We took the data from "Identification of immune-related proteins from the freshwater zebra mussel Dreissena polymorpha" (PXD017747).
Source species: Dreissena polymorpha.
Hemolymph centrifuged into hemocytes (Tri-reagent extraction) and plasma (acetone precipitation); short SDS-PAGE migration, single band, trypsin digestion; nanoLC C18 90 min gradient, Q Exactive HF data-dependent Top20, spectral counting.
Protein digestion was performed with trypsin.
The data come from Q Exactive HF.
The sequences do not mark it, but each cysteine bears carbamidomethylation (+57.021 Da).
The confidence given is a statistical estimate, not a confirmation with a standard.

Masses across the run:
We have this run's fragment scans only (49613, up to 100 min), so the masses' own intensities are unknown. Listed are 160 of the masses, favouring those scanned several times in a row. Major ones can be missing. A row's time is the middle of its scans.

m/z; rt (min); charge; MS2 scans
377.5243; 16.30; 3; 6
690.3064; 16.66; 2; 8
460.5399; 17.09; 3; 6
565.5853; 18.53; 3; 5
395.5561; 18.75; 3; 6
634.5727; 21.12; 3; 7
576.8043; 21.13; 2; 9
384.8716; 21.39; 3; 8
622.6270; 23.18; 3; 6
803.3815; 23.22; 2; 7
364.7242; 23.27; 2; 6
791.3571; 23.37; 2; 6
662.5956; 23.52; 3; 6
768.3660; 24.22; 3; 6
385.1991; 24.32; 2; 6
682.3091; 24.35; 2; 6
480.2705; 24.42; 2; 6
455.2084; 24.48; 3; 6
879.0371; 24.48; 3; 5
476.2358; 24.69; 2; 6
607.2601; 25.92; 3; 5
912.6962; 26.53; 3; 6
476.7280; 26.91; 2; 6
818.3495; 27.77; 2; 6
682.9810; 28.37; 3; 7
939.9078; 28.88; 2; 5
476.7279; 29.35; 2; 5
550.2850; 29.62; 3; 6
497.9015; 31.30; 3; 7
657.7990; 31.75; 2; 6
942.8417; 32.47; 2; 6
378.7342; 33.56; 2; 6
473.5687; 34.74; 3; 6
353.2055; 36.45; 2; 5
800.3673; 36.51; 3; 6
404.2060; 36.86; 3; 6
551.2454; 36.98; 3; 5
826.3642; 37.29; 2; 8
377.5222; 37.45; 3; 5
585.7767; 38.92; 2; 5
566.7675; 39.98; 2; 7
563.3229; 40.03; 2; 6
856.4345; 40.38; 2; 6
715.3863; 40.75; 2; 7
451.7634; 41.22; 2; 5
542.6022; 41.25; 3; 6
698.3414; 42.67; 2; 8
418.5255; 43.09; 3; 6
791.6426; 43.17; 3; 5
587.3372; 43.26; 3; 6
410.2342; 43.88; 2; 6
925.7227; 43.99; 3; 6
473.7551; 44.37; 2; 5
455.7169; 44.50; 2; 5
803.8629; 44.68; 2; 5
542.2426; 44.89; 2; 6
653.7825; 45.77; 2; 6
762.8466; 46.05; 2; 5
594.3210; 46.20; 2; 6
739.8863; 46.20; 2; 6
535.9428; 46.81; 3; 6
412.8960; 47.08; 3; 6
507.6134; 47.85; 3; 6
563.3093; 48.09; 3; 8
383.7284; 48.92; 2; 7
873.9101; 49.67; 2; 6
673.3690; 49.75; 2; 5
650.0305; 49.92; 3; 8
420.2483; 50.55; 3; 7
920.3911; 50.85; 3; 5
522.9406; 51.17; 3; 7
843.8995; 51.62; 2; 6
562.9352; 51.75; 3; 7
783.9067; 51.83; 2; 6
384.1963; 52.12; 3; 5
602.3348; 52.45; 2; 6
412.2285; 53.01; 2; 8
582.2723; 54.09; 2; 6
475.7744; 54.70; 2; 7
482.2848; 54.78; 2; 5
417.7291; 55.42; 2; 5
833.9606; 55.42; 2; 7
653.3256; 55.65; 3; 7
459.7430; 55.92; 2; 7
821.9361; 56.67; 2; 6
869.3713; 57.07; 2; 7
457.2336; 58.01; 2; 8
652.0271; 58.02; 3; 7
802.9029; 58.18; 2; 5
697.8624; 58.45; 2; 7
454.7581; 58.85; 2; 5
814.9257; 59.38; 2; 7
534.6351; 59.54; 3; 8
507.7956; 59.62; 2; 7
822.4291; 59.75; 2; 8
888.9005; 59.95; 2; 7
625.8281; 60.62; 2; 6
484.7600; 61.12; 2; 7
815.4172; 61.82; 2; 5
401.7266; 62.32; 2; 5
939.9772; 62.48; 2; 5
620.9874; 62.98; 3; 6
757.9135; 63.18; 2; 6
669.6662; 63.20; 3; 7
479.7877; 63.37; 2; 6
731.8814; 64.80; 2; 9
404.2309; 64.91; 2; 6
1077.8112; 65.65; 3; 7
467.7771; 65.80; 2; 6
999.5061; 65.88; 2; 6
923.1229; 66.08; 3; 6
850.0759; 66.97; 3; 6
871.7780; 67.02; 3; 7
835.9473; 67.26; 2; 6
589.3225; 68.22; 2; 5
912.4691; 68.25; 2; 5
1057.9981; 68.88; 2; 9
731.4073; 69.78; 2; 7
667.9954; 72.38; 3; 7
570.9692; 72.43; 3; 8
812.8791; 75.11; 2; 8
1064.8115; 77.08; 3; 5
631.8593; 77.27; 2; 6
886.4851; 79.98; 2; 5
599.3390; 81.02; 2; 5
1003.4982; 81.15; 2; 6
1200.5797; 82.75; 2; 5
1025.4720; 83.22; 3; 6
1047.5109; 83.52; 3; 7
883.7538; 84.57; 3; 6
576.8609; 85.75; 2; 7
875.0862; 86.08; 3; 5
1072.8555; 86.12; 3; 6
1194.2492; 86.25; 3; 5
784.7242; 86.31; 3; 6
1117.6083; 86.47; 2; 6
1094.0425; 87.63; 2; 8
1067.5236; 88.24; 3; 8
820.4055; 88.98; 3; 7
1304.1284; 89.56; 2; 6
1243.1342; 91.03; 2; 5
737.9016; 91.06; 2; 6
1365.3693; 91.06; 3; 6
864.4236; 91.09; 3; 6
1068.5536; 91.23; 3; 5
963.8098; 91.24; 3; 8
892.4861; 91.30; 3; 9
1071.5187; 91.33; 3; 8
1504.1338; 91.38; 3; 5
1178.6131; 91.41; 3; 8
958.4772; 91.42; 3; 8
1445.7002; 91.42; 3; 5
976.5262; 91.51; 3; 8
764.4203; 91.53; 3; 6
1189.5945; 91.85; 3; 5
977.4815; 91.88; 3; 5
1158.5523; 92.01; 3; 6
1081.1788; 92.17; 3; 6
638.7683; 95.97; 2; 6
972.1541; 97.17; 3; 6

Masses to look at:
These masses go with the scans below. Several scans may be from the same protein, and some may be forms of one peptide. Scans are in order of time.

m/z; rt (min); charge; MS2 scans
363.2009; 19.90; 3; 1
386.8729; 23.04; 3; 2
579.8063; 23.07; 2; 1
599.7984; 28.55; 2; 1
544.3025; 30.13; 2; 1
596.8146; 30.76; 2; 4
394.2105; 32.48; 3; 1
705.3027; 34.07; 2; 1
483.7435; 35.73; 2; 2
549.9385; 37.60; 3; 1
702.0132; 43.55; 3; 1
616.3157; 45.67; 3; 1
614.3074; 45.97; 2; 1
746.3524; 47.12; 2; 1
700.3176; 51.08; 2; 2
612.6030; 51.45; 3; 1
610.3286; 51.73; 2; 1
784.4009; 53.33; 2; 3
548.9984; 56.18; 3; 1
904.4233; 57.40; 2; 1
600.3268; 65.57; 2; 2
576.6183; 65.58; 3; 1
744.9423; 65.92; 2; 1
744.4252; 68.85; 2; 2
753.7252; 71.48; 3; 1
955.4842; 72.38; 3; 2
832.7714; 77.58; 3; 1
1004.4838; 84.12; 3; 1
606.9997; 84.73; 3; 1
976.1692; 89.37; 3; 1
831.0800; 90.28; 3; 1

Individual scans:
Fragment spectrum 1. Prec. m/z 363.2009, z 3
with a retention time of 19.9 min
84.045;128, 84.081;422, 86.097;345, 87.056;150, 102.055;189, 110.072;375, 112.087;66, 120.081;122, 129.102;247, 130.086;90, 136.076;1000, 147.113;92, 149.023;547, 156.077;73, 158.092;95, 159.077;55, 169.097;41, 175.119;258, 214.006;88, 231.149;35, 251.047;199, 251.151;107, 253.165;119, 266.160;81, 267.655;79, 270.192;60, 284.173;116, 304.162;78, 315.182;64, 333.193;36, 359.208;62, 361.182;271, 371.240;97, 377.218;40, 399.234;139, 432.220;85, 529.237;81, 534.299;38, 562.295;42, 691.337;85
Top hit: LREYELHK 99%
Protein: T-complex protein 1 subunit epsilon (DPMN_078867, A0A9D3YRZ6)
Matched peaks: 84.045 [E-H2O immonium] | 84.081 [K-NH3 immonium] | 86.097 [L/I immonium] | 102.055 [E immonium] | 110.072 [H immonium] | 112.087 [R-NH3 immonium] | 129.102 [y1-H2O] | 130.086 [y1-NH3] | 136.076 [Y immonium] | 147.113 [y1] | 251.151 [int LH] | 253.165 [b2-NH3] | 266.160 [y2-H2O] | 270.192 [b2] | 284.173 [y2] | 371.240 [a3] | 399.234 [b3] | 534.299 [a4] | 562.295 [b4] | 691.337 [b5]

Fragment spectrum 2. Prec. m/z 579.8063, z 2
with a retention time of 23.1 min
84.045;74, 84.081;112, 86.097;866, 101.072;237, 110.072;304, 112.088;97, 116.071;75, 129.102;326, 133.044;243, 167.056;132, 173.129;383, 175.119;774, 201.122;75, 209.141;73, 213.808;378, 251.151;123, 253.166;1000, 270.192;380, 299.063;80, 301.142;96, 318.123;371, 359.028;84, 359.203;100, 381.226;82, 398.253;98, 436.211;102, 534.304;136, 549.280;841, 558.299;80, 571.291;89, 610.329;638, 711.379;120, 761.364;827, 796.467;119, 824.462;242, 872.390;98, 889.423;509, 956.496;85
Top hit: LRQPDTICR 99%
Protein: Uncharacterized protein (DPMN_144867, A0A9D4F405)
Matched peaks: 84.045 [Q-NH3 immonium] | 86.097 [L/I immonium] | 101.072 [Q immonium] | 112.088 [R-NH3 immonium] | 133.044 [C(cam) immonium] | 175.119 [y1] | 253.166 [b2-NH3] | 270.192 [b2] | 318.123 [y2-NH3] | 381.226 [b3-NH3] | 398.253 [b3] | 436.211 [y7-H2O^2] | 549.280 [y4] | 571.291 [p-NH3^2] | 610.329 [b5] | 711.379 [b6] | 761.364 [y6] | 796.467 [a7] | 824.462 [b7] | 872.390 [y7-NH3] | 889.423 [y7]

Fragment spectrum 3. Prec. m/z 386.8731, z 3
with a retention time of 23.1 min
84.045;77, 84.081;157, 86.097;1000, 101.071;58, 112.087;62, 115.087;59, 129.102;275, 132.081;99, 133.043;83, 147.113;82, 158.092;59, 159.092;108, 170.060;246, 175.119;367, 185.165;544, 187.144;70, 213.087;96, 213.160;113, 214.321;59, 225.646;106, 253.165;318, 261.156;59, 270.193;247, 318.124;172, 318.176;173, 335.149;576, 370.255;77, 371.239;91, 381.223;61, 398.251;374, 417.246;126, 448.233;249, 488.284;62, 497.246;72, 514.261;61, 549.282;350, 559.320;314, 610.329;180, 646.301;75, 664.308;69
The same neutral mass as scan 2, at another charge and at about the same time. Shared peaks include scan 2's b2, b3, b5, y1 and y4.
Top hit: LRQPDTICR 99%
Protein: Uncharacterized protein (DPMN_144867, A0A9D4F405)
Matched peaks: 84.045 [Q-NH3 immonium] | 86.097 [L/I immonium] | 101.071 [Q immonium] | 112.087 [R-NH3 immonium] | 133.043 [C(cam) immonium] | 158.092 [y1-NH3] | 175.119 [y1] | 213.087 [int PD] | 253.165 [b2-NH3] | 270.193 [b2] | 318.124 [y2-NH3] | 335.149 [y2] | 370.255 [a3] | 381.223 [b3-NH3] | 398.251 [b3] | 448.233 [y3] | 497.246 [int RQPD] | 514.261 [y8-H2O^2] | 549.282 [y4] | 610.329 [b5] | 646.301 [y5-H2O] | 664.308 [y5]

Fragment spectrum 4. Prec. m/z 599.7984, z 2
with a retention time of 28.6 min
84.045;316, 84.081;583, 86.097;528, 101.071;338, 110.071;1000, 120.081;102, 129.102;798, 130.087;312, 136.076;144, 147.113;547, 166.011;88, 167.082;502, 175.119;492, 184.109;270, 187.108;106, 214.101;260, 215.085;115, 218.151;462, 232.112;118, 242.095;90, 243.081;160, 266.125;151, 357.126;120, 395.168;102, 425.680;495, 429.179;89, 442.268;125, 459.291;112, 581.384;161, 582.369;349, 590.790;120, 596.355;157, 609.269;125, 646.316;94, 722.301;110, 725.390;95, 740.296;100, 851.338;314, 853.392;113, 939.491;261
Top hit: QMDVEHQIAK 99%
Protein: T-complex protein 1 subunit epsilon (DPMN_078867, A0A9D3YRZ6)
Matched peaks: 84.045 [E-H2O immonium] | 84.081 [K-NH3 immonium] | 86.097 [L/I immonium] | 101.071 [a1] | 110.071 [H immonium] | 129.102 [y1-H2O] | 130.087 [y1-NH3] | 147.113 [y1] | 218.151 [y2] | 232.112 [a2] | 242.095 [b2-H2O] | 243.081 [b2-NH3] | 266.125 [int HQ] | 357.126 [b3-H2O] | 395.168 [int EHQ] | 425.680 [b7-H2O^2] | 442.268 [y4-NH3] | 459.291 [y4] | 590.790 [p-H2O^2] | 596.355 [y5] | 722.301 [b6-H2O] | 725.390 [y6] | 740.296 [b6] | 851.338 [b7-NH3] | 939.491 [y8]

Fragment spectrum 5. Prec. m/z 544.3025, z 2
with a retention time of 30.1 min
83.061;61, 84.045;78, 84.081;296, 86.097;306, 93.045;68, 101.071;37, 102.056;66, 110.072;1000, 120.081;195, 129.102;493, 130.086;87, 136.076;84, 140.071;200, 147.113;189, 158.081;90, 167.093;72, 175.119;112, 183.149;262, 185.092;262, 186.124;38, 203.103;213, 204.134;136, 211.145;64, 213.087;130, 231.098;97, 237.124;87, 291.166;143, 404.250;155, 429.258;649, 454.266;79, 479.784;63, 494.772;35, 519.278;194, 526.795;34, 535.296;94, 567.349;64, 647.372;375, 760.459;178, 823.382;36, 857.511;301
Top hit: ETPLKDISGK 99%
Protein: Uncharacterized protein (DPMN_114153, A0A9D4KIX5)
Matched peaks: 84.045 [E-H2O immonium] | 84.081 [K-NH3 immonium] | 86.097 [L/I immonium] | 102.056 [a1] | 129.102 [y1-H2O] | 130.086 [y1-NH3] | 147.113 [y1] | 183.149 [int PL-CO] | 186.124 [y2-H2O] | 203.103 [a2] | 204.134 [y2] | 211.145 [int PL] | 213.087 [b2-H2O] | 231.098 [b2] | 291.166 [y3] | 404.250 [y4] | 429.258 [y8^2] | 454.266 [int PLKD] | 479.784 [y9^2] | 519.278 [y5] | 535.296 [p-H2O^2] | 567.349 [int PLKDI] | 647.372 [y6] | 760.459 [y7] | 857.511 [y8]

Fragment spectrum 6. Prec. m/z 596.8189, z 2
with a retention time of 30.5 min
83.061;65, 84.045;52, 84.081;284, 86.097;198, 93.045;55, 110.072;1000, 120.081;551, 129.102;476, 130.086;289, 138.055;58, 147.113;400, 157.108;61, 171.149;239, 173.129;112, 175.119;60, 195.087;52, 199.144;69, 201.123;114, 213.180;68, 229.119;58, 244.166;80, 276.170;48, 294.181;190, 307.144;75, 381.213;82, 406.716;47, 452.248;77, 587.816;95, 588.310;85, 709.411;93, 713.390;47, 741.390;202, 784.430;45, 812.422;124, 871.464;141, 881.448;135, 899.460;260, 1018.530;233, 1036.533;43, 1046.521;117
Top hit: RPGLTSEASFK 99%
Protein: Glucose-6-phosphate isomerase (DPMN_173383, A0A9D4E2K9)
Matched peaks: 84.045 [E-H2O immonium] | 84.081 [K-NH3 immonium] | 86.097 [L/I immonium] | 120.081 [F immonium] | 129.102 [y1-H2O] | 130.086 [y1-NH3] | 147.113 [y1] | 276.170 [y2-H2O] | 294.181 [y2] | 381.213 [y3] | 406.716 [b8^2] | 452.248 [y4] | 587.816 [p-H2O^2] | 588.310 [p-NH3^2] | 713.390 [a7] | 741.390 [b7] | 784.430 [a8] | 812.422 [b8] | 871.464 [a9] | 881.448 [b9-H2O] | 899.460 [b9] | 1018.530 [y10-H2O] | 1036.533 [y10] | 1046.521 [b10]

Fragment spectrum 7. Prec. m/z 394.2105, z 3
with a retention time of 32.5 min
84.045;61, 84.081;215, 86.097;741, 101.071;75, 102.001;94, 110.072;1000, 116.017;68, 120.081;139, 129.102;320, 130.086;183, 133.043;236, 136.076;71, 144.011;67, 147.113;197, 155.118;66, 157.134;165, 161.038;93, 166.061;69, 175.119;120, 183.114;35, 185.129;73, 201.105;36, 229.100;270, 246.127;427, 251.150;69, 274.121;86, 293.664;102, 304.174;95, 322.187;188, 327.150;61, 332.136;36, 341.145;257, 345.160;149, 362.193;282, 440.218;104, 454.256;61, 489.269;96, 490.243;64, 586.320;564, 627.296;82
Top hit: CLAIHPDQVK 99%
Protein: Echinoderm microtubule-associated protein-like 2 (DPMN_101980, A0A9D4LKE9)
Matched peaks: 84.045 [Q-NH3 immonium] | 84.081 [K-NH3 immonium] | 86.097 [L/I immonium] | 101.071 [Q immonium] | 110.072 [H immonium] | 129.102 [y1-H2O] | 130.086 [y1-NH3] | 133.043 [a1] | 147.113 [y1] | 157.134 [int LA-CO] | 185.129 [int LA] | 246.127 [a2] | 251.150 [int IH] | 274.121 [b2] | 293.664 [y5^2] | 322.187 [int AIH] | 327.150 [b3-H2O] | 341.145 [int PDQ] | 345.160 [b3] | 362.193 [y6^2] | 440.218 [int PDQV] | 454.256 [y8^2] | 489.269 [y4] | 586.320 [y5]

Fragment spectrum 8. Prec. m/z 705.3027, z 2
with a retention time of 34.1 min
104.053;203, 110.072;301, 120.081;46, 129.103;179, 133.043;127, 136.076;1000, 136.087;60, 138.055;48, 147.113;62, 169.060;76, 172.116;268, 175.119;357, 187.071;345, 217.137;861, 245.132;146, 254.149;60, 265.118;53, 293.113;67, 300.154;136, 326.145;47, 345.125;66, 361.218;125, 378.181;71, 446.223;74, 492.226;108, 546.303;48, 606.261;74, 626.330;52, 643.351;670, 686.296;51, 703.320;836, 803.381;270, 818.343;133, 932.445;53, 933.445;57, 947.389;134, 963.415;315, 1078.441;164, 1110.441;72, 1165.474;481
Top hit: EGLYEDPNNCAK 99%
Protein: Chitinase (DPMN_026058, A0A9D4LRT9)
Matched peaks: 129.103 [y1-H2O] | 133.043 [C(cam) immonium] | 136.076 [Y immonium] | 147.113 [y1] | 169.060 [b2-H2O] | 187.071 [b2] | 300.154 [b3] | 326.145 [int PNN] | 378.181 [y3] | 492.226 [y4] | 606.261 [y5] | 686.296 [y6-NH3] | 703.320 [y6] | 818.343 [y7] | 947.389 [y8] | 1110.441 [y9]
Likely also present: MLSDCCPGQSVR, 2+, precursor 705.30. Ions: 175.119 [y1] | 245.132 [b2] | 361.218 [y3] | 546.303 [y5] | 643.351 [y6] | 803.381 [y7] | 963.415 [y8] | 1078.441 [y9] | 1165.474 [y10]

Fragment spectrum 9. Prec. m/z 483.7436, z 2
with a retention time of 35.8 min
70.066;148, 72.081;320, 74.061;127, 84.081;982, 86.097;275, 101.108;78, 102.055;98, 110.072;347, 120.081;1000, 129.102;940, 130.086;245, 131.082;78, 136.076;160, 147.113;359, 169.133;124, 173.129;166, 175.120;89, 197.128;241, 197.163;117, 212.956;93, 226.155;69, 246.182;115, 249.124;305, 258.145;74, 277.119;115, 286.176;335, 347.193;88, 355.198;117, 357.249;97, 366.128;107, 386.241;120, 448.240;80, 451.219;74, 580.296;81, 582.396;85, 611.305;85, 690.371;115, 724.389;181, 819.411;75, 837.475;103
Top hit: FEELTAEK 99%
Protein: T-complex protein 1 subunit epsilon (DPMN_078867, A0A9D3YRZ6)
Matched peaks: 74.061 [T immonium] | 84.081 [K-NH3 immonium] | 86.097 [L/I immonium] | 101.108 [K immonium] | 102.055 [E immonium] | 120.081 [F immonium] | 129.102 [y1-H2O] | 130.086 [y1-NH3] | 147.113 [y1] | 249.124 [a2] | 258.145 [y2-H2O] | 277.119 [b2] | 286.176 [int LTA] | 347.193 [y3] | 448.240 [y4] | 690.371 [y6] | 819.411 [y7]

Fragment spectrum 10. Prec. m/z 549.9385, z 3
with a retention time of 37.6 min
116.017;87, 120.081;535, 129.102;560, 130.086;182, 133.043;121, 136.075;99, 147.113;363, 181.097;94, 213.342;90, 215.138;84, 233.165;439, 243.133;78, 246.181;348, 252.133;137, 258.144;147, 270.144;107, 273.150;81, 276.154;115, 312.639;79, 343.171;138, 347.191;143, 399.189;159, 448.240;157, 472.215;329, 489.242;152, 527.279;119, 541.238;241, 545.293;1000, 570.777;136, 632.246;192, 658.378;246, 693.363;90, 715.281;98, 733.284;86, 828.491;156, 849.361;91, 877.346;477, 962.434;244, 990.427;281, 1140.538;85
Top hit: RGEECTSGLLPTAEK 99%
Protein: Uncharacterized protein (DPMN_144867, A0A9D4F405)
Matched peaks: 129.102 [y1-H2O] | 130.086 [y1-NH3] | 133.043 [C(cam) immonium] | 147.113 [y1] | 252.133 [int PTA-H2O] | 258.144 [y2-H2O] | 270.144 [int PTA] | 273.150 [y5^2] | 276.154 [y2] | 343.171 [b3] | 347.191 [y3] | 399.189 [int PTAE] | 448.240 [y4] | 472.215 [b4] | 527.279 [y5-H2O] | 545.293 [y5] | 632.246 [b5] | 658.378 [y6] | 715.281 [b6-H2O] | 733.284 [b6] | 828.491 [y8] | 877.346 [b8] | 962.434 [a9] | 990.427 [b9]

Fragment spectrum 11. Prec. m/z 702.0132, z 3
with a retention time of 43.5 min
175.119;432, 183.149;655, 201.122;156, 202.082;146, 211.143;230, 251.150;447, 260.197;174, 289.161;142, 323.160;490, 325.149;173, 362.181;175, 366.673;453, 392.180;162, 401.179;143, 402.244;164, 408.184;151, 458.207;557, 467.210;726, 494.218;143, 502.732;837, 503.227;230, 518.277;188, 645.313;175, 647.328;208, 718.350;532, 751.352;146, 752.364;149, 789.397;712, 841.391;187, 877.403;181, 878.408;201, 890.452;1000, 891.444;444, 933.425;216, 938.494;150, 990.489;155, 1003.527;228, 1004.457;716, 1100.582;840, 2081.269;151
Top hit: HLEHQSSNAPLTAAEEELK 99%
Protein: ADF-H domain-containing protein (DPMN_129831, A0A9D4K0W8)
Matched peaks: 183.149 [int PL-CO] | 202.082 [int SN] | 211.143 [int PL] | 251.150 [b2] | 260.197 [y2] | 323.160 [b5^2] | 362.181 [b3-H2O] | 366.673 [b6^2] | 401.179 [b7-H2O^2] | 458.207 [b8-H2O^2] | 467.210 [b8^2] | 494.218 [b9-NH3^2] | 502.732 [b9^2] | 518.277 [y4] | 645.313 [b5] | 647.328 [y5] | 718.350 [y6] | 789.397 [y7] | 890.452 [y8] | 933.425 [b8] | 1003.527 [y9] | 1004.457 [b9] | 1100.582 [y10]

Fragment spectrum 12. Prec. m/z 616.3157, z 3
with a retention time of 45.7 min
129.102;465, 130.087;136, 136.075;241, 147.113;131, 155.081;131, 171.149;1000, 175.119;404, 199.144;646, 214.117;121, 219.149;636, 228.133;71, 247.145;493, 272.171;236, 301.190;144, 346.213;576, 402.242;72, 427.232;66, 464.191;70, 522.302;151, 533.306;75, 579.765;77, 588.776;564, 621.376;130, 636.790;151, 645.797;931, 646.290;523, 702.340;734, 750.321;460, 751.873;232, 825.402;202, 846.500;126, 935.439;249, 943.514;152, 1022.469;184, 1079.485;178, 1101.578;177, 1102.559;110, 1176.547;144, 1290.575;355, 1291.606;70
Top hit: unidentified

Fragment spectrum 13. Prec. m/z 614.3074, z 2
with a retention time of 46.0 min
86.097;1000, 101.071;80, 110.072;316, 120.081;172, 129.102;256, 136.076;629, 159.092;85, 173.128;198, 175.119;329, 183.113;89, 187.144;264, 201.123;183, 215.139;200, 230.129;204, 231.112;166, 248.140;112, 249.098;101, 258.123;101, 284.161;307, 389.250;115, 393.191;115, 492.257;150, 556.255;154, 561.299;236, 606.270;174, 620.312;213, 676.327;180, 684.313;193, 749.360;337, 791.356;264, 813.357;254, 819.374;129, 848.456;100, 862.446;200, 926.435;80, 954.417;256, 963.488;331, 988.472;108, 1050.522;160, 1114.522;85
Top hit: ISTLEQYAM(ox)R 99%
Protein: T-complex protein 1 subunit epsilon (DPMN_078867, A0A9D3YRZ6)
Matched peaks: 86.097 [L/I immonium] | 101.071 [Q immonium] | 136.076 [Y immonium] | 173.128 [a2] | 175.119 [y1] | 183.113 [b2-H2O] | 187.144 [int TL-CO] | 201.123 [b2] | 215.139 [int TL] | 284.161 [b3-H2O] | 393.191 [y3] | 492.257 [y4-CH4SO] | 556.255 [y4] | 620.312 [y5-CH4SO] | 684.313 [y5] | 749.360 [y6-CH4SO] | 813.357 [y6] | 862.446 [y7-CH4SO] | 926.435 [y7] | 963.488 [y8-CH4SO] | 1050.522 [y9-CH4SO] | 1114.522 [y9]

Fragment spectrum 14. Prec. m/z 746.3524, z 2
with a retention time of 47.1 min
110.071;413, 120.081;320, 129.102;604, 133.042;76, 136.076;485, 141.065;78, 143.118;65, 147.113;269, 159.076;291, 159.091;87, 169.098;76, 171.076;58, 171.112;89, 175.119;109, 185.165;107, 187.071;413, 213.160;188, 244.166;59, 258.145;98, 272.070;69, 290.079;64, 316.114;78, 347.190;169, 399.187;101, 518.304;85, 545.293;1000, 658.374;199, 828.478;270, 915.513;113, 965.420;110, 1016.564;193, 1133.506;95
Against scan 10, the neutral mass is about 156.10 Da lighter. Shared peaks include that scan's y1, y3, y5, y6 and y8. Shifted by that mass: scan 10's b3 to 187.071 (b2 here), b4 to 316.114 (b3 here).
Top hit: GEECTSGLLPTAEK 99%
Protein: Uncharacterized protein (DPMN_144867, A0A9D4F405)
Matched peaks: 129.102 [y1-H2O] | 133.042 [C(cam) immonium] | 143.118 [int GL-CO] | 147.113 [y1] | 159.076 [a2] | 171.112 [int GL] | 187.071 [b2] | 258.145 [y2-H2O] | 272.070 [int EC-H2O] | 290.079 [int EC] | 316.114 [b3] | 347.190 [y3] | 399.187 [int PTAE] | 545.293 [y5] | 658.374 [y6] | 828.478 [y8] | 915.513 [y9] | 1016.564 [y10]

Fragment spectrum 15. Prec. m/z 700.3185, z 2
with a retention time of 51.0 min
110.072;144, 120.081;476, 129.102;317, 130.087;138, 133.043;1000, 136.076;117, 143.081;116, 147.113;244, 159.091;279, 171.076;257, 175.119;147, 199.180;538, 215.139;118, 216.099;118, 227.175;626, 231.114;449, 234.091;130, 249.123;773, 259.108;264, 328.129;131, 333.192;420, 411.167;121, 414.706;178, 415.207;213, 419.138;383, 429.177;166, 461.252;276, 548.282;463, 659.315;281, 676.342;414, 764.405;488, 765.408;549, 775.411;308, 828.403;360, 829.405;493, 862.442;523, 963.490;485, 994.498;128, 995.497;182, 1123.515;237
Top hit: EFCTSVQSGAWK 99%
Protein: Glucose-6-phosphate isomerase (DPMN_173383, A0A9D4E2K9)
Matched peaks: 120.081 [F immonium] | 129.102 [y1-H2O] | 130.087 [y1-NH3] | 133.043 [C(cam) immonium] | 147.113 [y1] | 159.091 [W immonium] | 216.099 [int QS] | 249.123 [a2] | 259.108 [b2-H2O] | 333.192 [y2] | 419.138 [b3-H2O] | 461.252 [y4] | 548.282 [y5] | 659.315 [y6-NH3] | 676.342 [y6] | 775.411 [y7] | 862.442 [y8] | 963.490 [y9] | 1123.515 [y10]

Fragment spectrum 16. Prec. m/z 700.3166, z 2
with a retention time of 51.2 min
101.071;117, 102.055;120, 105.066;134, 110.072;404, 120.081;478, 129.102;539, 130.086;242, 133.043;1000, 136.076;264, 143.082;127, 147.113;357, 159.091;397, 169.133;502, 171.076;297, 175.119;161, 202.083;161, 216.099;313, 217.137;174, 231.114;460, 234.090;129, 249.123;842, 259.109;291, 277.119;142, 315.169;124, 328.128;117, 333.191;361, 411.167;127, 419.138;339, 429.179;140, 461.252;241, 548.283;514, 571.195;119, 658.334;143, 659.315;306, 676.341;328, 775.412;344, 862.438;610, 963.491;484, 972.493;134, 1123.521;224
Same precursor as scan 15 and at about the same time. The peaks in common include that scan's y2, y4, y5, y6, y7, y8, y9 and y10.
Top hit: EFCTSVQSGAWK 99%
Protein: Glucose-6-phosphate isomerase (DPMN_173383, A0A9D4E2K9)
Matched peaks: 101.071 [Q immonium] | 102.055 [a1] | 120.081 [F immonium] | 129.102 [y1-H2O] | 130.086 [y1-NH3] | 133.043 [C(cam) immonium] | 147.113 [y1] | 159.091 [W immonium] | 216.099 [int QS] | 249.123 [a2] | 259.109 [b2-H2O] | 277.119 [b2] | 315.169 [int SVQ] | 333.191 [y2] | 419.138 [b3-H2O] | 461.252 [y4] | 548.283 [y5] | 658.334 [y6-H2O] | 659.315 [y6-NH3] | 676.341 [y6] | 775.412 [y7] | 862.438 [y8] | 963.491 [y9] | 1123.521 [y10]

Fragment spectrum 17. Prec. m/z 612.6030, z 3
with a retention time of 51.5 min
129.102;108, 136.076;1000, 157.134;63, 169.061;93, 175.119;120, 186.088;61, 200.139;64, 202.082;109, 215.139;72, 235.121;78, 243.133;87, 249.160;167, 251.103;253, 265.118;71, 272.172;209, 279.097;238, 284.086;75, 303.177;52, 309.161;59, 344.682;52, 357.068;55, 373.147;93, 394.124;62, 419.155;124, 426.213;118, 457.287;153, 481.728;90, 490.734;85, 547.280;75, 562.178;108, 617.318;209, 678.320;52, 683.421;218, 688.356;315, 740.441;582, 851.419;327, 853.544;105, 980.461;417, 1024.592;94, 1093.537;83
Top hit: EGDYDYIEYACGKPR 99%
Protein: Uncharacterized protein (DPMN_144867, A0A9D4F405)
Matched peaks: 136.076 [Y immonium] | 169.061 [b2-H2O] | 175.119 [y1] | 215.139 [int IE-CO] | 243.133 [int IE] | 251.103 [int DY-CO] | 272.172 [y2] | 279.097 [int DY] | 284.086 [b3-H2O] | 309.161 [y5^2] | 344.682 [y6^2] | 394.124 [int DYD] | 426.213 [y7^2] | 457.287 [y4] | 481.728 [y8-H2O^2] | 490.734 [y8^2] | 547.280 [y9^2] | 562.178 [b5-H2O] | 617.318 [y5] | 688.356 [y6] | 851.419 [y7] | 980.461 [y8] | 1093.537 [y9]
Likely also present: NSGNIGPALNLR, 2+, precursor 613.34. Ions: 202.082 [b2] | 373.147 [b4] | 683.421 [y6] | 740.441 [y7] | 1024.592 [y10]

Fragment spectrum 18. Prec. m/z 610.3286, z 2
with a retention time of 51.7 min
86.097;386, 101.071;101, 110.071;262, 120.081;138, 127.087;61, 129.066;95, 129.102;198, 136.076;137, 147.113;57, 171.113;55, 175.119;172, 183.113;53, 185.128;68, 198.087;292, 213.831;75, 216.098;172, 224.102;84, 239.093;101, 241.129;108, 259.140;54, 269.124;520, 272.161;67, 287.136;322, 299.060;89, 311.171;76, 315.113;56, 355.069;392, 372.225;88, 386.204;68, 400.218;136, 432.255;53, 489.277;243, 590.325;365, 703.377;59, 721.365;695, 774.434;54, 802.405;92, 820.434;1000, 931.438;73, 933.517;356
Top hit: GASAIVMTGGLSR 99%
Protein: Uncharacterized protein (DPMN_114153, A0A9D4KIX5)
Matched peaks: 86.097 [L/I immonium] | 101.071 [a2] | 129.066 [b2] | 171.113 [int GL] | 175.119 [y1] | 185.128 [int AI] | 198.087 [b3-H2O] | 216.098 [b3] | 259.140 [a4] | 269.124 [b4-H2O] | 272.161 [int SAI] | 287.136 [b4] | 372.225 [a5] | 400.218 [b5] | 432.255 [y4] | 489.277 [y5] | 590.325 [y6] | 721.365 [y7] | 820.434 [y8] | 933.517 [y9]

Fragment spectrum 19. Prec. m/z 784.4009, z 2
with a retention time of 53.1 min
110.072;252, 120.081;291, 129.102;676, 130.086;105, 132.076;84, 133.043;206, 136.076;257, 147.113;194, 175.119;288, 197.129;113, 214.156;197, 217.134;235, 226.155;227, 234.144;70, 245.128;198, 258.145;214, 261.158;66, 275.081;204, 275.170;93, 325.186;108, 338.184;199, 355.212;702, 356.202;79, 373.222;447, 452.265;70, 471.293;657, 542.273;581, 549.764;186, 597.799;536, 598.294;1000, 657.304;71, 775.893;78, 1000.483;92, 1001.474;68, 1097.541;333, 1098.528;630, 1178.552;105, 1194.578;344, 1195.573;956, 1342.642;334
Top hit: no reliable match

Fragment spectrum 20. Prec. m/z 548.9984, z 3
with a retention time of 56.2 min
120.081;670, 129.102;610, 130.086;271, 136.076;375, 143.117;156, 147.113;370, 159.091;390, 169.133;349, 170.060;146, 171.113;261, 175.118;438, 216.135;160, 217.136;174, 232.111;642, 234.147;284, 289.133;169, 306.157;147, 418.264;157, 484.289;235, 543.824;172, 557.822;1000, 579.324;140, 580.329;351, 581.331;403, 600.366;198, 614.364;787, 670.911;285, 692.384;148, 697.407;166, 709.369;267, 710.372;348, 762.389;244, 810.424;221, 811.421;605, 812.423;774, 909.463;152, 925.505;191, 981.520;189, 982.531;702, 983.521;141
Top hit: RLRPETTLFIIASK 90%
Protein: Glucose-6-phosphate isomerase (DPMN_173383, A0A9D4E2K9)
Matched peaks: 120.081 [F immonium] | 129.102 [y1-H2O] | 130.086 [y1-NH3] | 147.113 [y1] | 216.135 [y2-H2O] | 234.147 [y2] | 418.264 [y4] | 484.289 [b8^2] | 557.822 [b9^2] | 614.364 [b10^2] | 670.911 [b11^2]

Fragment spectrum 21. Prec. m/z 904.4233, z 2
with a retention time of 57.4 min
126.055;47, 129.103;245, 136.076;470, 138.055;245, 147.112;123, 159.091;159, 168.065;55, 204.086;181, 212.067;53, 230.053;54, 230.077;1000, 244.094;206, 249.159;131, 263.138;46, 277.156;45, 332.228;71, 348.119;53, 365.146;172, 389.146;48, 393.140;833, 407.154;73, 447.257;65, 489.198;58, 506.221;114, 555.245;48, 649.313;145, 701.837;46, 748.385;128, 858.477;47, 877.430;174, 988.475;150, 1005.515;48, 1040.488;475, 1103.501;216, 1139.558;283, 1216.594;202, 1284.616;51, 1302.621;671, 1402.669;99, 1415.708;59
Top hit: DNYIYVYEVSDDGKK 99%
Protein: Echinoderm microtubule-associated protein-like 2 (DPMN_101980, A0A9D4LKE9)
Matched peaks: 129.103 [y1-H2O] | 136.076 [Y immonium] | 147.112 [y1] | 212.067 [b2-H2O] | 230.077 [b2] | 249.159 [int YI-CO] | 263.138 [int YV] | 277.156 [int YI] | 332.228 [y3] | 365.146 [a3] | 393.140 [b3] | 447.257 [y4] | 489.198 [b4-NH3] | 506.221 [b4] | 555.245 [int YVYE] | 649.313 [y6] | 748.385 [y7] | 877.430 [y8] | 1040.488 [y9] | 1139.558 [y10] | 1284.616 [y11-H2O] | 1302.621 [y11] | 1415.708 [y12]
Likely also present: ENYWIDCGRPGAGWK, 2+, precursor 904.91. Ions: 244.094 [b2] | 407.154 [b3] | 988.475 [y9] | 1103.501 [y10] | 1216.594 [y11] | 1402.669 [y12]

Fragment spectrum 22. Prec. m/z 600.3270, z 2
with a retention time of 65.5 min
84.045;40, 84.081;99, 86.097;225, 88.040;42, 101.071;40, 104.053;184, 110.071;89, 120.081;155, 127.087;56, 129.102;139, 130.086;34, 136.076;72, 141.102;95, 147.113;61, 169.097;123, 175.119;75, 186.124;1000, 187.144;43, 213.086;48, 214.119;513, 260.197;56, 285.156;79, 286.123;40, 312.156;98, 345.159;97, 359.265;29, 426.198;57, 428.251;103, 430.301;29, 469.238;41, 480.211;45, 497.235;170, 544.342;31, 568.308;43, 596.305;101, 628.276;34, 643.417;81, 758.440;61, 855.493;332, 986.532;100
Top hit: NVMPDVNAVLK 99%
Protein: Glucose-6-phosphate isomerase (DPMN_173383, A0A9D4E2K9)
Matched peaks: 84.081 [K-NH3 immonium] | 86.097 [L/I immonium] | 88.040 [D immonium] | 104.053 [M immonium] | 129.102 [y1-H2O] | 130.086 [y1-NH3] | 147.113 [y1] | 186.124 [a2] | 213.086 [int PD] | 214.119 [b2] | 260.197 [y2] | 285.156 [int VNA] | 312.156 [int PDV] | 345.159 [b3] | 359.265 [y3] | 426.198 [int PDVN] | 428.251 [y8^2] | 430.301 [y4] | 497.235 [int PDVNA] | 544.342 [y5] | 596.305 [int PDVNAV] | 643.417 [y6] | 758.440 [y7] | 855.493 [y8] | 986.532 [y9]

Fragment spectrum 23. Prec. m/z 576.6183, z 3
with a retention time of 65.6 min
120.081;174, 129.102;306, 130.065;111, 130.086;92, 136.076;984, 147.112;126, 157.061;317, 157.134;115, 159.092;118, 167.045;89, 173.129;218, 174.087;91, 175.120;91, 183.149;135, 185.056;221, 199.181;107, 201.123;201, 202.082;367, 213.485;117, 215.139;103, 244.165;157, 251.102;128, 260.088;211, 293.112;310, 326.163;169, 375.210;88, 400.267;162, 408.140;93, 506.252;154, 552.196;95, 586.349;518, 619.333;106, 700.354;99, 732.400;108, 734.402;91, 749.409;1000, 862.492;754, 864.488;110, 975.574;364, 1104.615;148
Top hit: SNSGDYEILYWRPK 99%
Protein: Echinoderm microtubule-associated protein-like 2 (DPMN_101980, A0A9D4LKE9)
Matched peaks: 129.102 [y1-H2O] | 130.086 [y1-NH3] | 136.076 [Y immonium] | 147.112 [y1] | 159.092 [W immonium] | 174.087 [a2] | 185.056 [b2-NH3] | 202.082 [b2] | 244.165 [y2] | 260.088 [int SGD] | 293.112 [int YE] | 375.210 [y5^2] | 400.267 [y3] | 408.140 [int DYE] | 506.252 [int YWR] | 586.349 [y4] | 619.333 [int LYWR] | 749.409 [y5] | 862.492 [y6] | 975.574 [y7] | 1104.615 [y8]

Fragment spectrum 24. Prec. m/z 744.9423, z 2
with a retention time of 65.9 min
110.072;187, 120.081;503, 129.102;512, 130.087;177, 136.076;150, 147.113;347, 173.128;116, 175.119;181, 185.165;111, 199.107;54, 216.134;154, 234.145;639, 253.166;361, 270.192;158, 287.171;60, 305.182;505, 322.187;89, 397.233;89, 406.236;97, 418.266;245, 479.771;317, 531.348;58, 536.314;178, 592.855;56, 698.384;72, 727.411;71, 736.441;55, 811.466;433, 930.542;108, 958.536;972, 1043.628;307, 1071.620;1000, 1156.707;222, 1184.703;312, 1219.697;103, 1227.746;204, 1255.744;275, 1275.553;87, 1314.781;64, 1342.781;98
Compared with scan 20, the neutral mass is about 156.10 Da lighter. Shared peaks include that scan's y1, y2 and y4. Shifted by that mass, divided by the ion's charge: that scan's b8^2 to 406.236 (b7^2 here), b9^2 to 479.771 (b8^2 here), b10^2 to 536.314 (b9^2 here), b11^2 to 592.855 (b10^2 here).
Top hit: LRPETTLFIIASK 99%
Protein: Glucose-6-phosphate isomerase (DPMN_173383, A0A9D4E2K9)
Matched peaks: 120.081 [F immonium] | 129.102 [y1-H2O] | 130.087 [y1-NH3] | 147.113 [y1] | 216.134 [y2-H2O] | 234.145 [y2] | 253.166 [b2-NH3] | 270.192 [b2] | 287.171 [y3-H2O] | 305.182 [y3] | 397.233 [b7-H2O^2] | 406.236 [b7^2] | 418.266 [y4] | 479.771 [b8^2] | 531.348 [y5] | 536.314 [b9^2] | 592.855 [b10^2] | 698.384 [b6] | 811.466 [b7] | 930.542 [a8] | 958.536 [b8] | 1043.628 [a9] | 1071.620 [b9] | 1156.707 [a10] | 1184.703 [b10] | 1219.697 [y11] | 1227.746 [a11] | 1255.744 [b11] | 1314.781 [a12] | 1342.781 [b12]

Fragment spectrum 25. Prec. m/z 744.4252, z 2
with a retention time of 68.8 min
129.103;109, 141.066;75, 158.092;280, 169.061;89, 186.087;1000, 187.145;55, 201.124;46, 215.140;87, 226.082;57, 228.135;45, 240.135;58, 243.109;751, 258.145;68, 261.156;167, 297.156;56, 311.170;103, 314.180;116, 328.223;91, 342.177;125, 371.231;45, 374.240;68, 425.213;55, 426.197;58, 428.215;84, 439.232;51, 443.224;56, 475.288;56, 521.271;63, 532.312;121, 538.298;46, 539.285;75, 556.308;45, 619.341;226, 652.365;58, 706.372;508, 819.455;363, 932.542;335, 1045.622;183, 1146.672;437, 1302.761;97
Top hit: NAGVTLLISSGTLNK 75%; else anything else 25%
Matched peaks: 129.103 [y1-H2O] | 158.092 [a2] | 169.061 [b2-NH3] | 186.087 [b2] | 187.145 [int TL-CO] | 201.124 [int VT] | 215.140 [int TL] | 226.082 [b3-NH3] | 228.135 [int LN] | 240.135 [int GVT-H2O] | 243.109 [b3] | 258.145 [int GVT] | 261.156 [y2] | 314.180 [a4] | 328.223 [int TLL] | 342.177 [b4] | 371.231 [int GVTL] | 374.240 [y3] | 425.213 [b5-H2O] | 426.197 [b5-NH3] | 443.224 [b5] | 475.288 [y4] | 532.312 [y5] | 538.298 [b6-H2O] | 539.285 [b6-NH3] | 556.308 [b6] | 619.341 [y6] | 652.365 [b7-NH3] | 706.372 [y7] | 819.455 [y8] | 932.542 [y9] | 1045.622 [y10] | 1146.672 [y11] | 1302.761 [y13]

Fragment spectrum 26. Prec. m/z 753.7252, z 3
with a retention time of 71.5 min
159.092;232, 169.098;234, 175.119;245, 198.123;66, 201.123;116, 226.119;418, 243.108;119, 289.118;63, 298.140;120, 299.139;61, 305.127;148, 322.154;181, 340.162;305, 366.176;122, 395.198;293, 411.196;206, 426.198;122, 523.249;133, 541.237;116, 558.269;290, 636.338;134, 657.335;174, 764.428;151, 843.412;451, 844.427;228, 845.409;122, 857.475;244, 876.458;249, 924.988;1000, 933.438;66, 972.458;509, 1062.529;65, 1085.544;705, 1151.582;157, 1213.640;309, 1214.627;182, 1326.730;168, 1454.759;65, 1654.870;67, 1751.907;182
Top hit: APQNPPAEQLKLEWVYGYR 99%
Protein: Echinoderm microtubule-associated protein-like 2 (DPMN_101980, A0A9D4LKE9)
Matched peaks: 159.092 [W immonium] | 169.098 [b2] | 175.119 [y1] | 198.123 [int PQ-CO] | 226.119 [int PQ] | 243.108 [int QN] | 298.140 [int PAE] | 340.162 [int PQN] | 395.198 [y3] | 411.196 [b4] | 426.198 [int PAEQ] | 523.249 [int PPAEQ] | 541.237 [y4-NH3] | 558.269 [y4] | 636.338 [int PPAEQL] | 657.335 [y5] | 843.412 [y6] | 876.458 [y14^2] | 924.988 [y15^2] | 933.438 [b9] | 972.458 [y7] | 1085.544 [y8] | 1213.640 [y9] | 1326.730 [y10] | 1454.759 [y11] | 1654.870 [y13] | 1751.907 [y14]

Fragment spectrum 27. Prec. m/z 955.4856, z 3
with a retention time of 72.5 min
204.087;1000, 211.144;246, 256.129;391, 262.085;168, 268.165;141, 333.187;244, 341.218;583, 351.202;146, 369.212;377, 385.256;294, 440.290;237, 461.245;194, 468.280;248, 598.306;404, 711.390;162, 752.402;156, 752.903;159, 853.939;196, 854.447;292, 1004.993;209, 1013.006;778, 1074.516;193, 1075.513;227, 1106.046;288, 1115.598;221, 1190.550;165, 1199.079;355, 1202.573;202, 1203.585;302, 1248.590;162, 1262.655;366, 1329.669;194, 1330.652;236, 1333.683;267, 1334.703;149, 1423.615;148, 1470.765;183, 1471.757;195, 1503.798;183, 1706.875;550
Top hit: TGPIVWGEPGTNGQHAFYQLIHQGTR 90%
Protein: Glucose-6-phosphate isomerase (DPMN_173383, A0A9D4E2K9)
Matched peaks: 211.144 [int PI] | 256.129 [b3] | 268.165 [int GPI] | 333.187 [y3] | 341.218 [a4] | 351.202 [b4-H2O] | 369.212 [b4] | 440.290 [a5] | 461.245 [y4] | 468.280 [b5] | 598.306 [y5] | 711.390 [b7] | 1013.006 [y18^2] | 1106.046 [y20^2] | 1115.598 [y9] | 1190.550 [y21-NH3^2] | 1199.079 [y21^2] | 1202.573 [b22^2] | 1248.590 [y22^2] | 1262.655 [y10] | 1333.683 [y11] | 1470.765 [y12] | 1471.757 [y12 13C]

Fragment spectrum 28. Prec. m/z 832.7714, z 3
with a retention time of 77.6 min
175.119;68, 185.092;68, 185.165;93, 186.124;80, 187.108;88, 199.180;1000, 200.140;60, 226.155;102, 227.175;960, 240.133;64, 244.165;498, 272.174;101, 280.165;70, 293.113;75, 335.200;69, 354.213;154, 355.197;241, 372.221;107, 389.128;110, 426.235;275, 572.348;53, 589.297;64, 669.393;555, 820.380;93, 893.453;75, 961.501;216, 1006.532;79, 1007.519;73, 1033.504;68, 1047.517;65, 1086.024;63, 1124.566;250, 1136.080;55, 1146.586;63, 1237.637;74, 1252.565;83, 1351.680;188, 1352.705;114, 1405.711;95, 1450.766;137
Top hit: LLVSADDFGKVNLYEYPSIQPK 99%
Protein: Echinoderm microtubule-associated protein-like 2 (DPMN_101980, A0A9D4LKE9)
Matched peaks: 185.092 [int PS] | 186.124 [int GK] | 187.108 [int VS] | 199.180 [a2] | 226.155 [y2-H2O] | 227.175 [b2] | 244.165 [y2] | 293.113 [int YE] | 335.200 [y6^2] | 354.213 [y3-H2O] | 355.197 [y3-NH3] | 372.221 [y3] | 389.128 [int SADD] | 426.235 [int PSIQ] | 572.348 [y5] | 669.393 [y6] | 961.501 [y8] | 1033.504 [y18-H2O^2] | 1086.024 [y19^2] | 1124.566 [y9] | 1237.637 [y10] | 1351.680 [y11] | 1450.766 [y12]

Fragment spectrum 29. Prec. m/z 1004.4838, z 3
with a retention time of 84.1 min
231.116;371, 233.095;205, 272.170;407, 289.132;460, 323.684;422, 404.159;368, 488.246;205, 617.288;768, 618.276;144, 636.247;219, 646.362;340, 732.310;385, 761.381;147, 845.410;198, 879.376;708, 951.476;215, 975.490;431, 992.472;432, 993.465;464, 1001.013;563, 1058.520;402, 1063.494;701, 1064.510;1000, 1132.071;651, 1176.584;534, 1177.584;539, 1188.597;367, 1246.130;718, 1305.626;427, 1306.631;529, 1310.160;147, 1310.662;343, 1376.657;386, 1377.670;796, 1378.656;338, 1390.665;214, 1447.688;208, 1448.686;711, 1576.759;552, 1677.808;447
Top hit: TMCKDIFDVLVEAGQTIDVDDSRVER 90%
Protein: Uncharacterized protein (DPMN_114153, A0A9D4KIX5)
Matched peaks: 233.095 [b2] | 323.684 [y5^2] | 404.159 [int CKD] | 488.246 [y8^2] | 636.247 [b5] | 646.362 [y5] | 732.310 [b6-NH3] | 761.381 [y6] | 845.410 [y15^2] | 879.376 [b7-NH3] | 951.476 [y17^2] | 975.490 [y8] | 1001.013 [y18^2] | 1058.520 [y19^2] | 1132.071 [y20^2] | 1188.597 [y21^2] | 1246.130 [y22^2] | 1305.626 [b11-NH3] | 1306.631 [b11-NH3 13C] | 1310.160 [y23^2] | 1310.662 [y23^2 13C]

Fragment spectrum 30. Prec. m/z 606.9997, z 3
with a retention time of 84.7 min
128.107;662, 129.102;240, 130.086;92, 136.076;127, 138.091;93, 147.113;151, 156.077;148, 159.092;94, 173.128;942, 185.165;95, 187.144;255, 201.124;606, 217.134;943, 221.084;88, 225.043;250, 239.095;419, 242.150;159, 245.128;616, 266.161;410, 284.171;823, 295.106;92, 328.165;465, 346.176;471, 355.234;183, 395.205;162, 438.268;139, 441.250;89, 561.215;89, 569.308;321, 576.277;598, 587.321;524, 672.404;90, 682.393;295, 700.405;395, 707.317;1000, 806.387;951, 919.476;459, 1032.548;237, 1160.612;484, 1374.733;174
Top hit: VTPFTLGALIVMYEHK 99%
Protein: Glucose-6-phosphate isomerase (DPMN_173383, A0A9D4E2K9)
Matched peaks: 129.102 [y1-H2O] | 130.086 [y1-NH3] | 136.076 [Y immonium] | 147.113 [y1] | 173.128 [a2] | 201.124 [b2] | 217.134 [int PF-CO] | 242.150 [int LGA] | 245.128 [int PF] | 266.161 [y2-H2O] | 284.171 [y2] | 328.165 [int TPF-H2O] | 346.176 [int TPF] | 355.234 [int LGAL] | 395.205 [y3-H2O] | 561.215 [int MYEH] | 576.277 [y4] | 587.321 [int PFTLGA] | 707.317 [y5] | 806.387 [y6] | 919.476 [y7] | 1032.548 [y8] | 1160.612 [y10] | 1374.733 [y12]

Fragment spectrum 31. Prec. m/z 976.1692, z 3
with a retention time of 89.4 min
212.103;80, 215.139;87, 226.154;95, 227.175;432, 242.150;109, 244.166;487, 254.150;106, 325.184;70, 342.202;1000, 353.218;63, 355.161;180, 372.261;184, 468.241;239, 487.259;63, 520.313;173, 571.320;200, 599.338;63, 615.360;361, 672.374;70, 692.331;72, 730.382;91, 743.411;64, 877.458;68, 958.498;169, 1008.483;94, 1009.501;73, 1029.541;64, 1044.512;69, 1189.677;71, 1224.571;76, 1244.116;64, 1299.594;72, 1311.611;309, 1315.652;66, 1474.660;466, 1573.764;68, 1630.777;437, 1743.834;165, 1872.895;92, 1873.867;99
Top hit: LLDVGTIQTIELGVYSSQ(deam)MFDGWKPK 95%
Protein: Uncharacterized protein (DPMN_153675, A0A9D4FJS1)
Matched peaks: 215.139 [int TI] | 226.154 [y2-H2O] | 227.175 [b2] | 242.150 [int IQ] | 244.166 [y2] | 342.202 [b3] | 372.261 [y3] | 599.338 [b6] | 615.360 [y5] | 730.382 [y6] | 877.458 [y7] | 1008.483 [y8] | 1224.571 [y10] | 1311.611 [y11] | 1474.660 [y12] | 1573.764 [y13] | 1630.777 [y14] | 1743.834 [y15] | 1872.895 [y16]

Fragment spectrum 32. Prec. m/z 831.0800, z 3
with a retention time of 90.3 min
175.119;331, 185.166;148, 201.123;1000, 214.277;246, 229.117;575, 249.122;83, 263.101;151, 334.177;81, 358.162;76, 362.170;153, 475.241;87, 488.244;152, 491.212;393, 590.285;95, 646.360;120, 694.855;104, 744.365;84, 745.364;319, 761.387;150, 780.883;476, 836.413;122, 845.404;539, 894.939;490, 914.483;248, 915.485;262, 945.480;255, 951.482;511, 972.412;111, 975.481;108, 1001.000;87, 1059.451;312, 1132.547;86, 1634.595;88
Relative to scan 29, this peptide measures about 520.21 Da lighter. Shared peaks include scan 29's y5, y6, y8, y8^2, y15^2 and y17^2.
Top hit: DIFDVLVEAGQTIDVDDSRVER 99%
Protein: Uncharacterized protein (DPMN_114153, A0A9D4KIX5)
Matched peaks: 175.119 [y1] | 201.123 [a2] | 229.117 [b2] | 263.101 [int FD] | 362.170 [int FDV] | 488.244 [y8^2] | 491.212 [b4] | 590.285 [b5] | 646.360 [y5] | 744.365 [y6-NH3] | 745.364 [y13^2] | 761.387 [y6] | 780.883 [y14^2] | 845.404 [y15^2] | 894.939 [y16^2] | 951.482 [y17^2] | 975.481 [y8]

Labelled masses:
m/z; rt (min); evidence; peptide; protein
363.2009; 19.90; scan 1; LREYELHK; T-complex protein 1 subunit epsilon (A0A9D3YRZ6)
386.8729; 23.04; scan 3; LRQPDTICR; Uncharacterized protein (A0A9D4F405)
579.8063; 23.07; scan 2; LRQPDTICR; Uncharacterized protein (A0A9D4F405)
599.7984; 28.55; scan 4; QMDVEHQIAK; T-complex protein 1 subunit epsilon (A0A9D3YRZ6)
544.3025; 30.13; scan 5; ETPLKDISGK; Uncharacterized protein (A0A9D4KIX5)
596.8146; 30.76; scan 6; RPGLTSEASFK; Glucose-6-phosphate isomerase (A0A9D4E2K9)
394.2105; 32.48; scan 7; CLAIHPDQVK; Echinoderm microtubule-associated protein-like 2 (A0A9D4LKE9)
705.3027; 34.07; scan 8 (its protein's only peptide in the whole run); EGLYEDPNNCAK; Chitinase (A0A9D4LRT9) (rests on one peptide)
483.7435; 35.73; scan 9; FEELTAEK; T-complex protein 1 subunit epsilon (A0A9D3YRZ6)
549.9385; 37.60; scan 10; RGEECTSGLLPTAEK; Uncharacterized protein (A0A9D4F405)
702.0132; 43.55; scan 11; HLEHQSSNAPLTAAEEELK; ADF-H domain-containing protein (A0A9D4K0W8)
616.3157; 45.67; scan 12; unlabelled; -
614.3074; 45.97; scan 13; ISTLEQYAM(ox)R; T-complex protein 1 subunit epsilon (A0A9D3YRZ6)
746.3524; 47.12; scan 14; GEECTSGLLPTAEK; Uncharacterized protein (A0A9D4F405)
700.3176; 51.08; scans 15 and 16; EFCTSVQSGAWK; Glucose-6-phosphate isomerase (A0A9D4E2K9)
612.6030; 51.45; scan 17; EGDYDYIEYACGKPR; Uncharacterized protein (A0A9D4F405)
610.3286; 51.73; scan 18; GASAIVMTGGLSR; Uncharacterized protein (A0A9D4KIX5)
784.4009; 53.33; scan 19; unlabelled; -
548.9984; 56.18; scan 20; RLRPETTLFIIASK; Glucose-6-phosphate isomerase (A0A9D4E2K9)
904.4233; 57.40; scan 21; DNYIYVYEVSDDGKK; Echinoderm microtubule-associated protein-like 2 (A0A9D4LKE9)
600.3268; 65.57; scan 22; NVMPDVNAVLK; Glucose-6-phosphate isomerase (A0A9D4E2K9)
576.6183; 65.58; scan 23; SNSGDYEILYWRPK; Echinoderm microtubule-associated protein-like 2 (A0A9D4LKE9)
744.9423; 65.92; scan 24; LRPETTLFIIASK; Glucose-6-phosphate isomerase (A0A9D4E2K9)
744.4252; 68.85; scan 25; NAGVTLLISSGTLNK (uncertain); -
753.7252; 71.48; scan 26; APQNPPAEQLKLEWVYGYR; Echinoderm microtubule-associated protein-like 2 (A0A9D4LKE9)
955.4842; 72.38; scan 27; TGPIVWGEPGTNGQHAFYQLIHQGTR; Glucose-6-phosphate isomerase (A0A9D4E2K9)
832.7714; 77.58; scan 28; LLVSADDFGKVNLYEYPSIQPK; Echinoderm microtubule-associated protein-like 2 (A0A9D4LKE9)
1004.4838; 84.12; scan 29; TMCKDIFDVLVEAGQTIDVDDSRVER; Uncharacterized protein (A0A9D4KIX5)
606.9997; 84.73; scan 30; VTPFTLGALIVMYEHK; Glucose-6-phosphate isomerase (A0A9D4E2K9)
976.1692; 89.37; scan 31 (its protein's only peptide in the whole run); LLDVGTIQTIELGVYSSQ(deam)MFDGWKPK; Uncharacterized protein (A0A9D4FJS1) (rests on one peptide)
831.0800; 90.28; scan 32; DIFDVLVEAGQTIDVDDSRVER; Uncharacterized protein (A0A9D4KIX5)

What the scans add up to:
- Scans 1, 4, 9 and 13: 4 peptides of T-complex protein 1 subunit epsilon (DPMN_078867, A0A9D3YRZ6). These scans cover residues 80-89, 277-284, 345-352 and 440-449 of its 541 residues.
- Scans 2, 3, 10, 14 and 17: 4 peptides of Uncharacterized protein (DPMN_144867, A0A9D4F405). These scans cover residues 107-115, 153-167 and 200-214 of its 250 residues.
- Scans 5, 18, 29 and 32: 4 peptides of Uncharacterized protein (DPMN_114153, A0A9D4KIX5). These scans cover residues 96-105, 371-383 and 458-483 of its 565 residues.
- Scans 6, 15, 16, 20, 22, 24, 27 and 30: 7 peptides of Glucose-6-phosphate isomerase (DPMN_173383, A0A9D4E2K9). These scans cover residues 6-16, 122-132, 136-147, 202-215, 380-405 and 487-502 of its 559 residues.
- Scans 7, 21, 23, 26 and 28: 5 peptides of Echinoderm microtubule-associated protein-like 2 (DPMN_101980, A0A9D4LKE9). These scans cover residues 220-238, 284-293, 656-670, 698-711 and 762-783 of its 825 residues.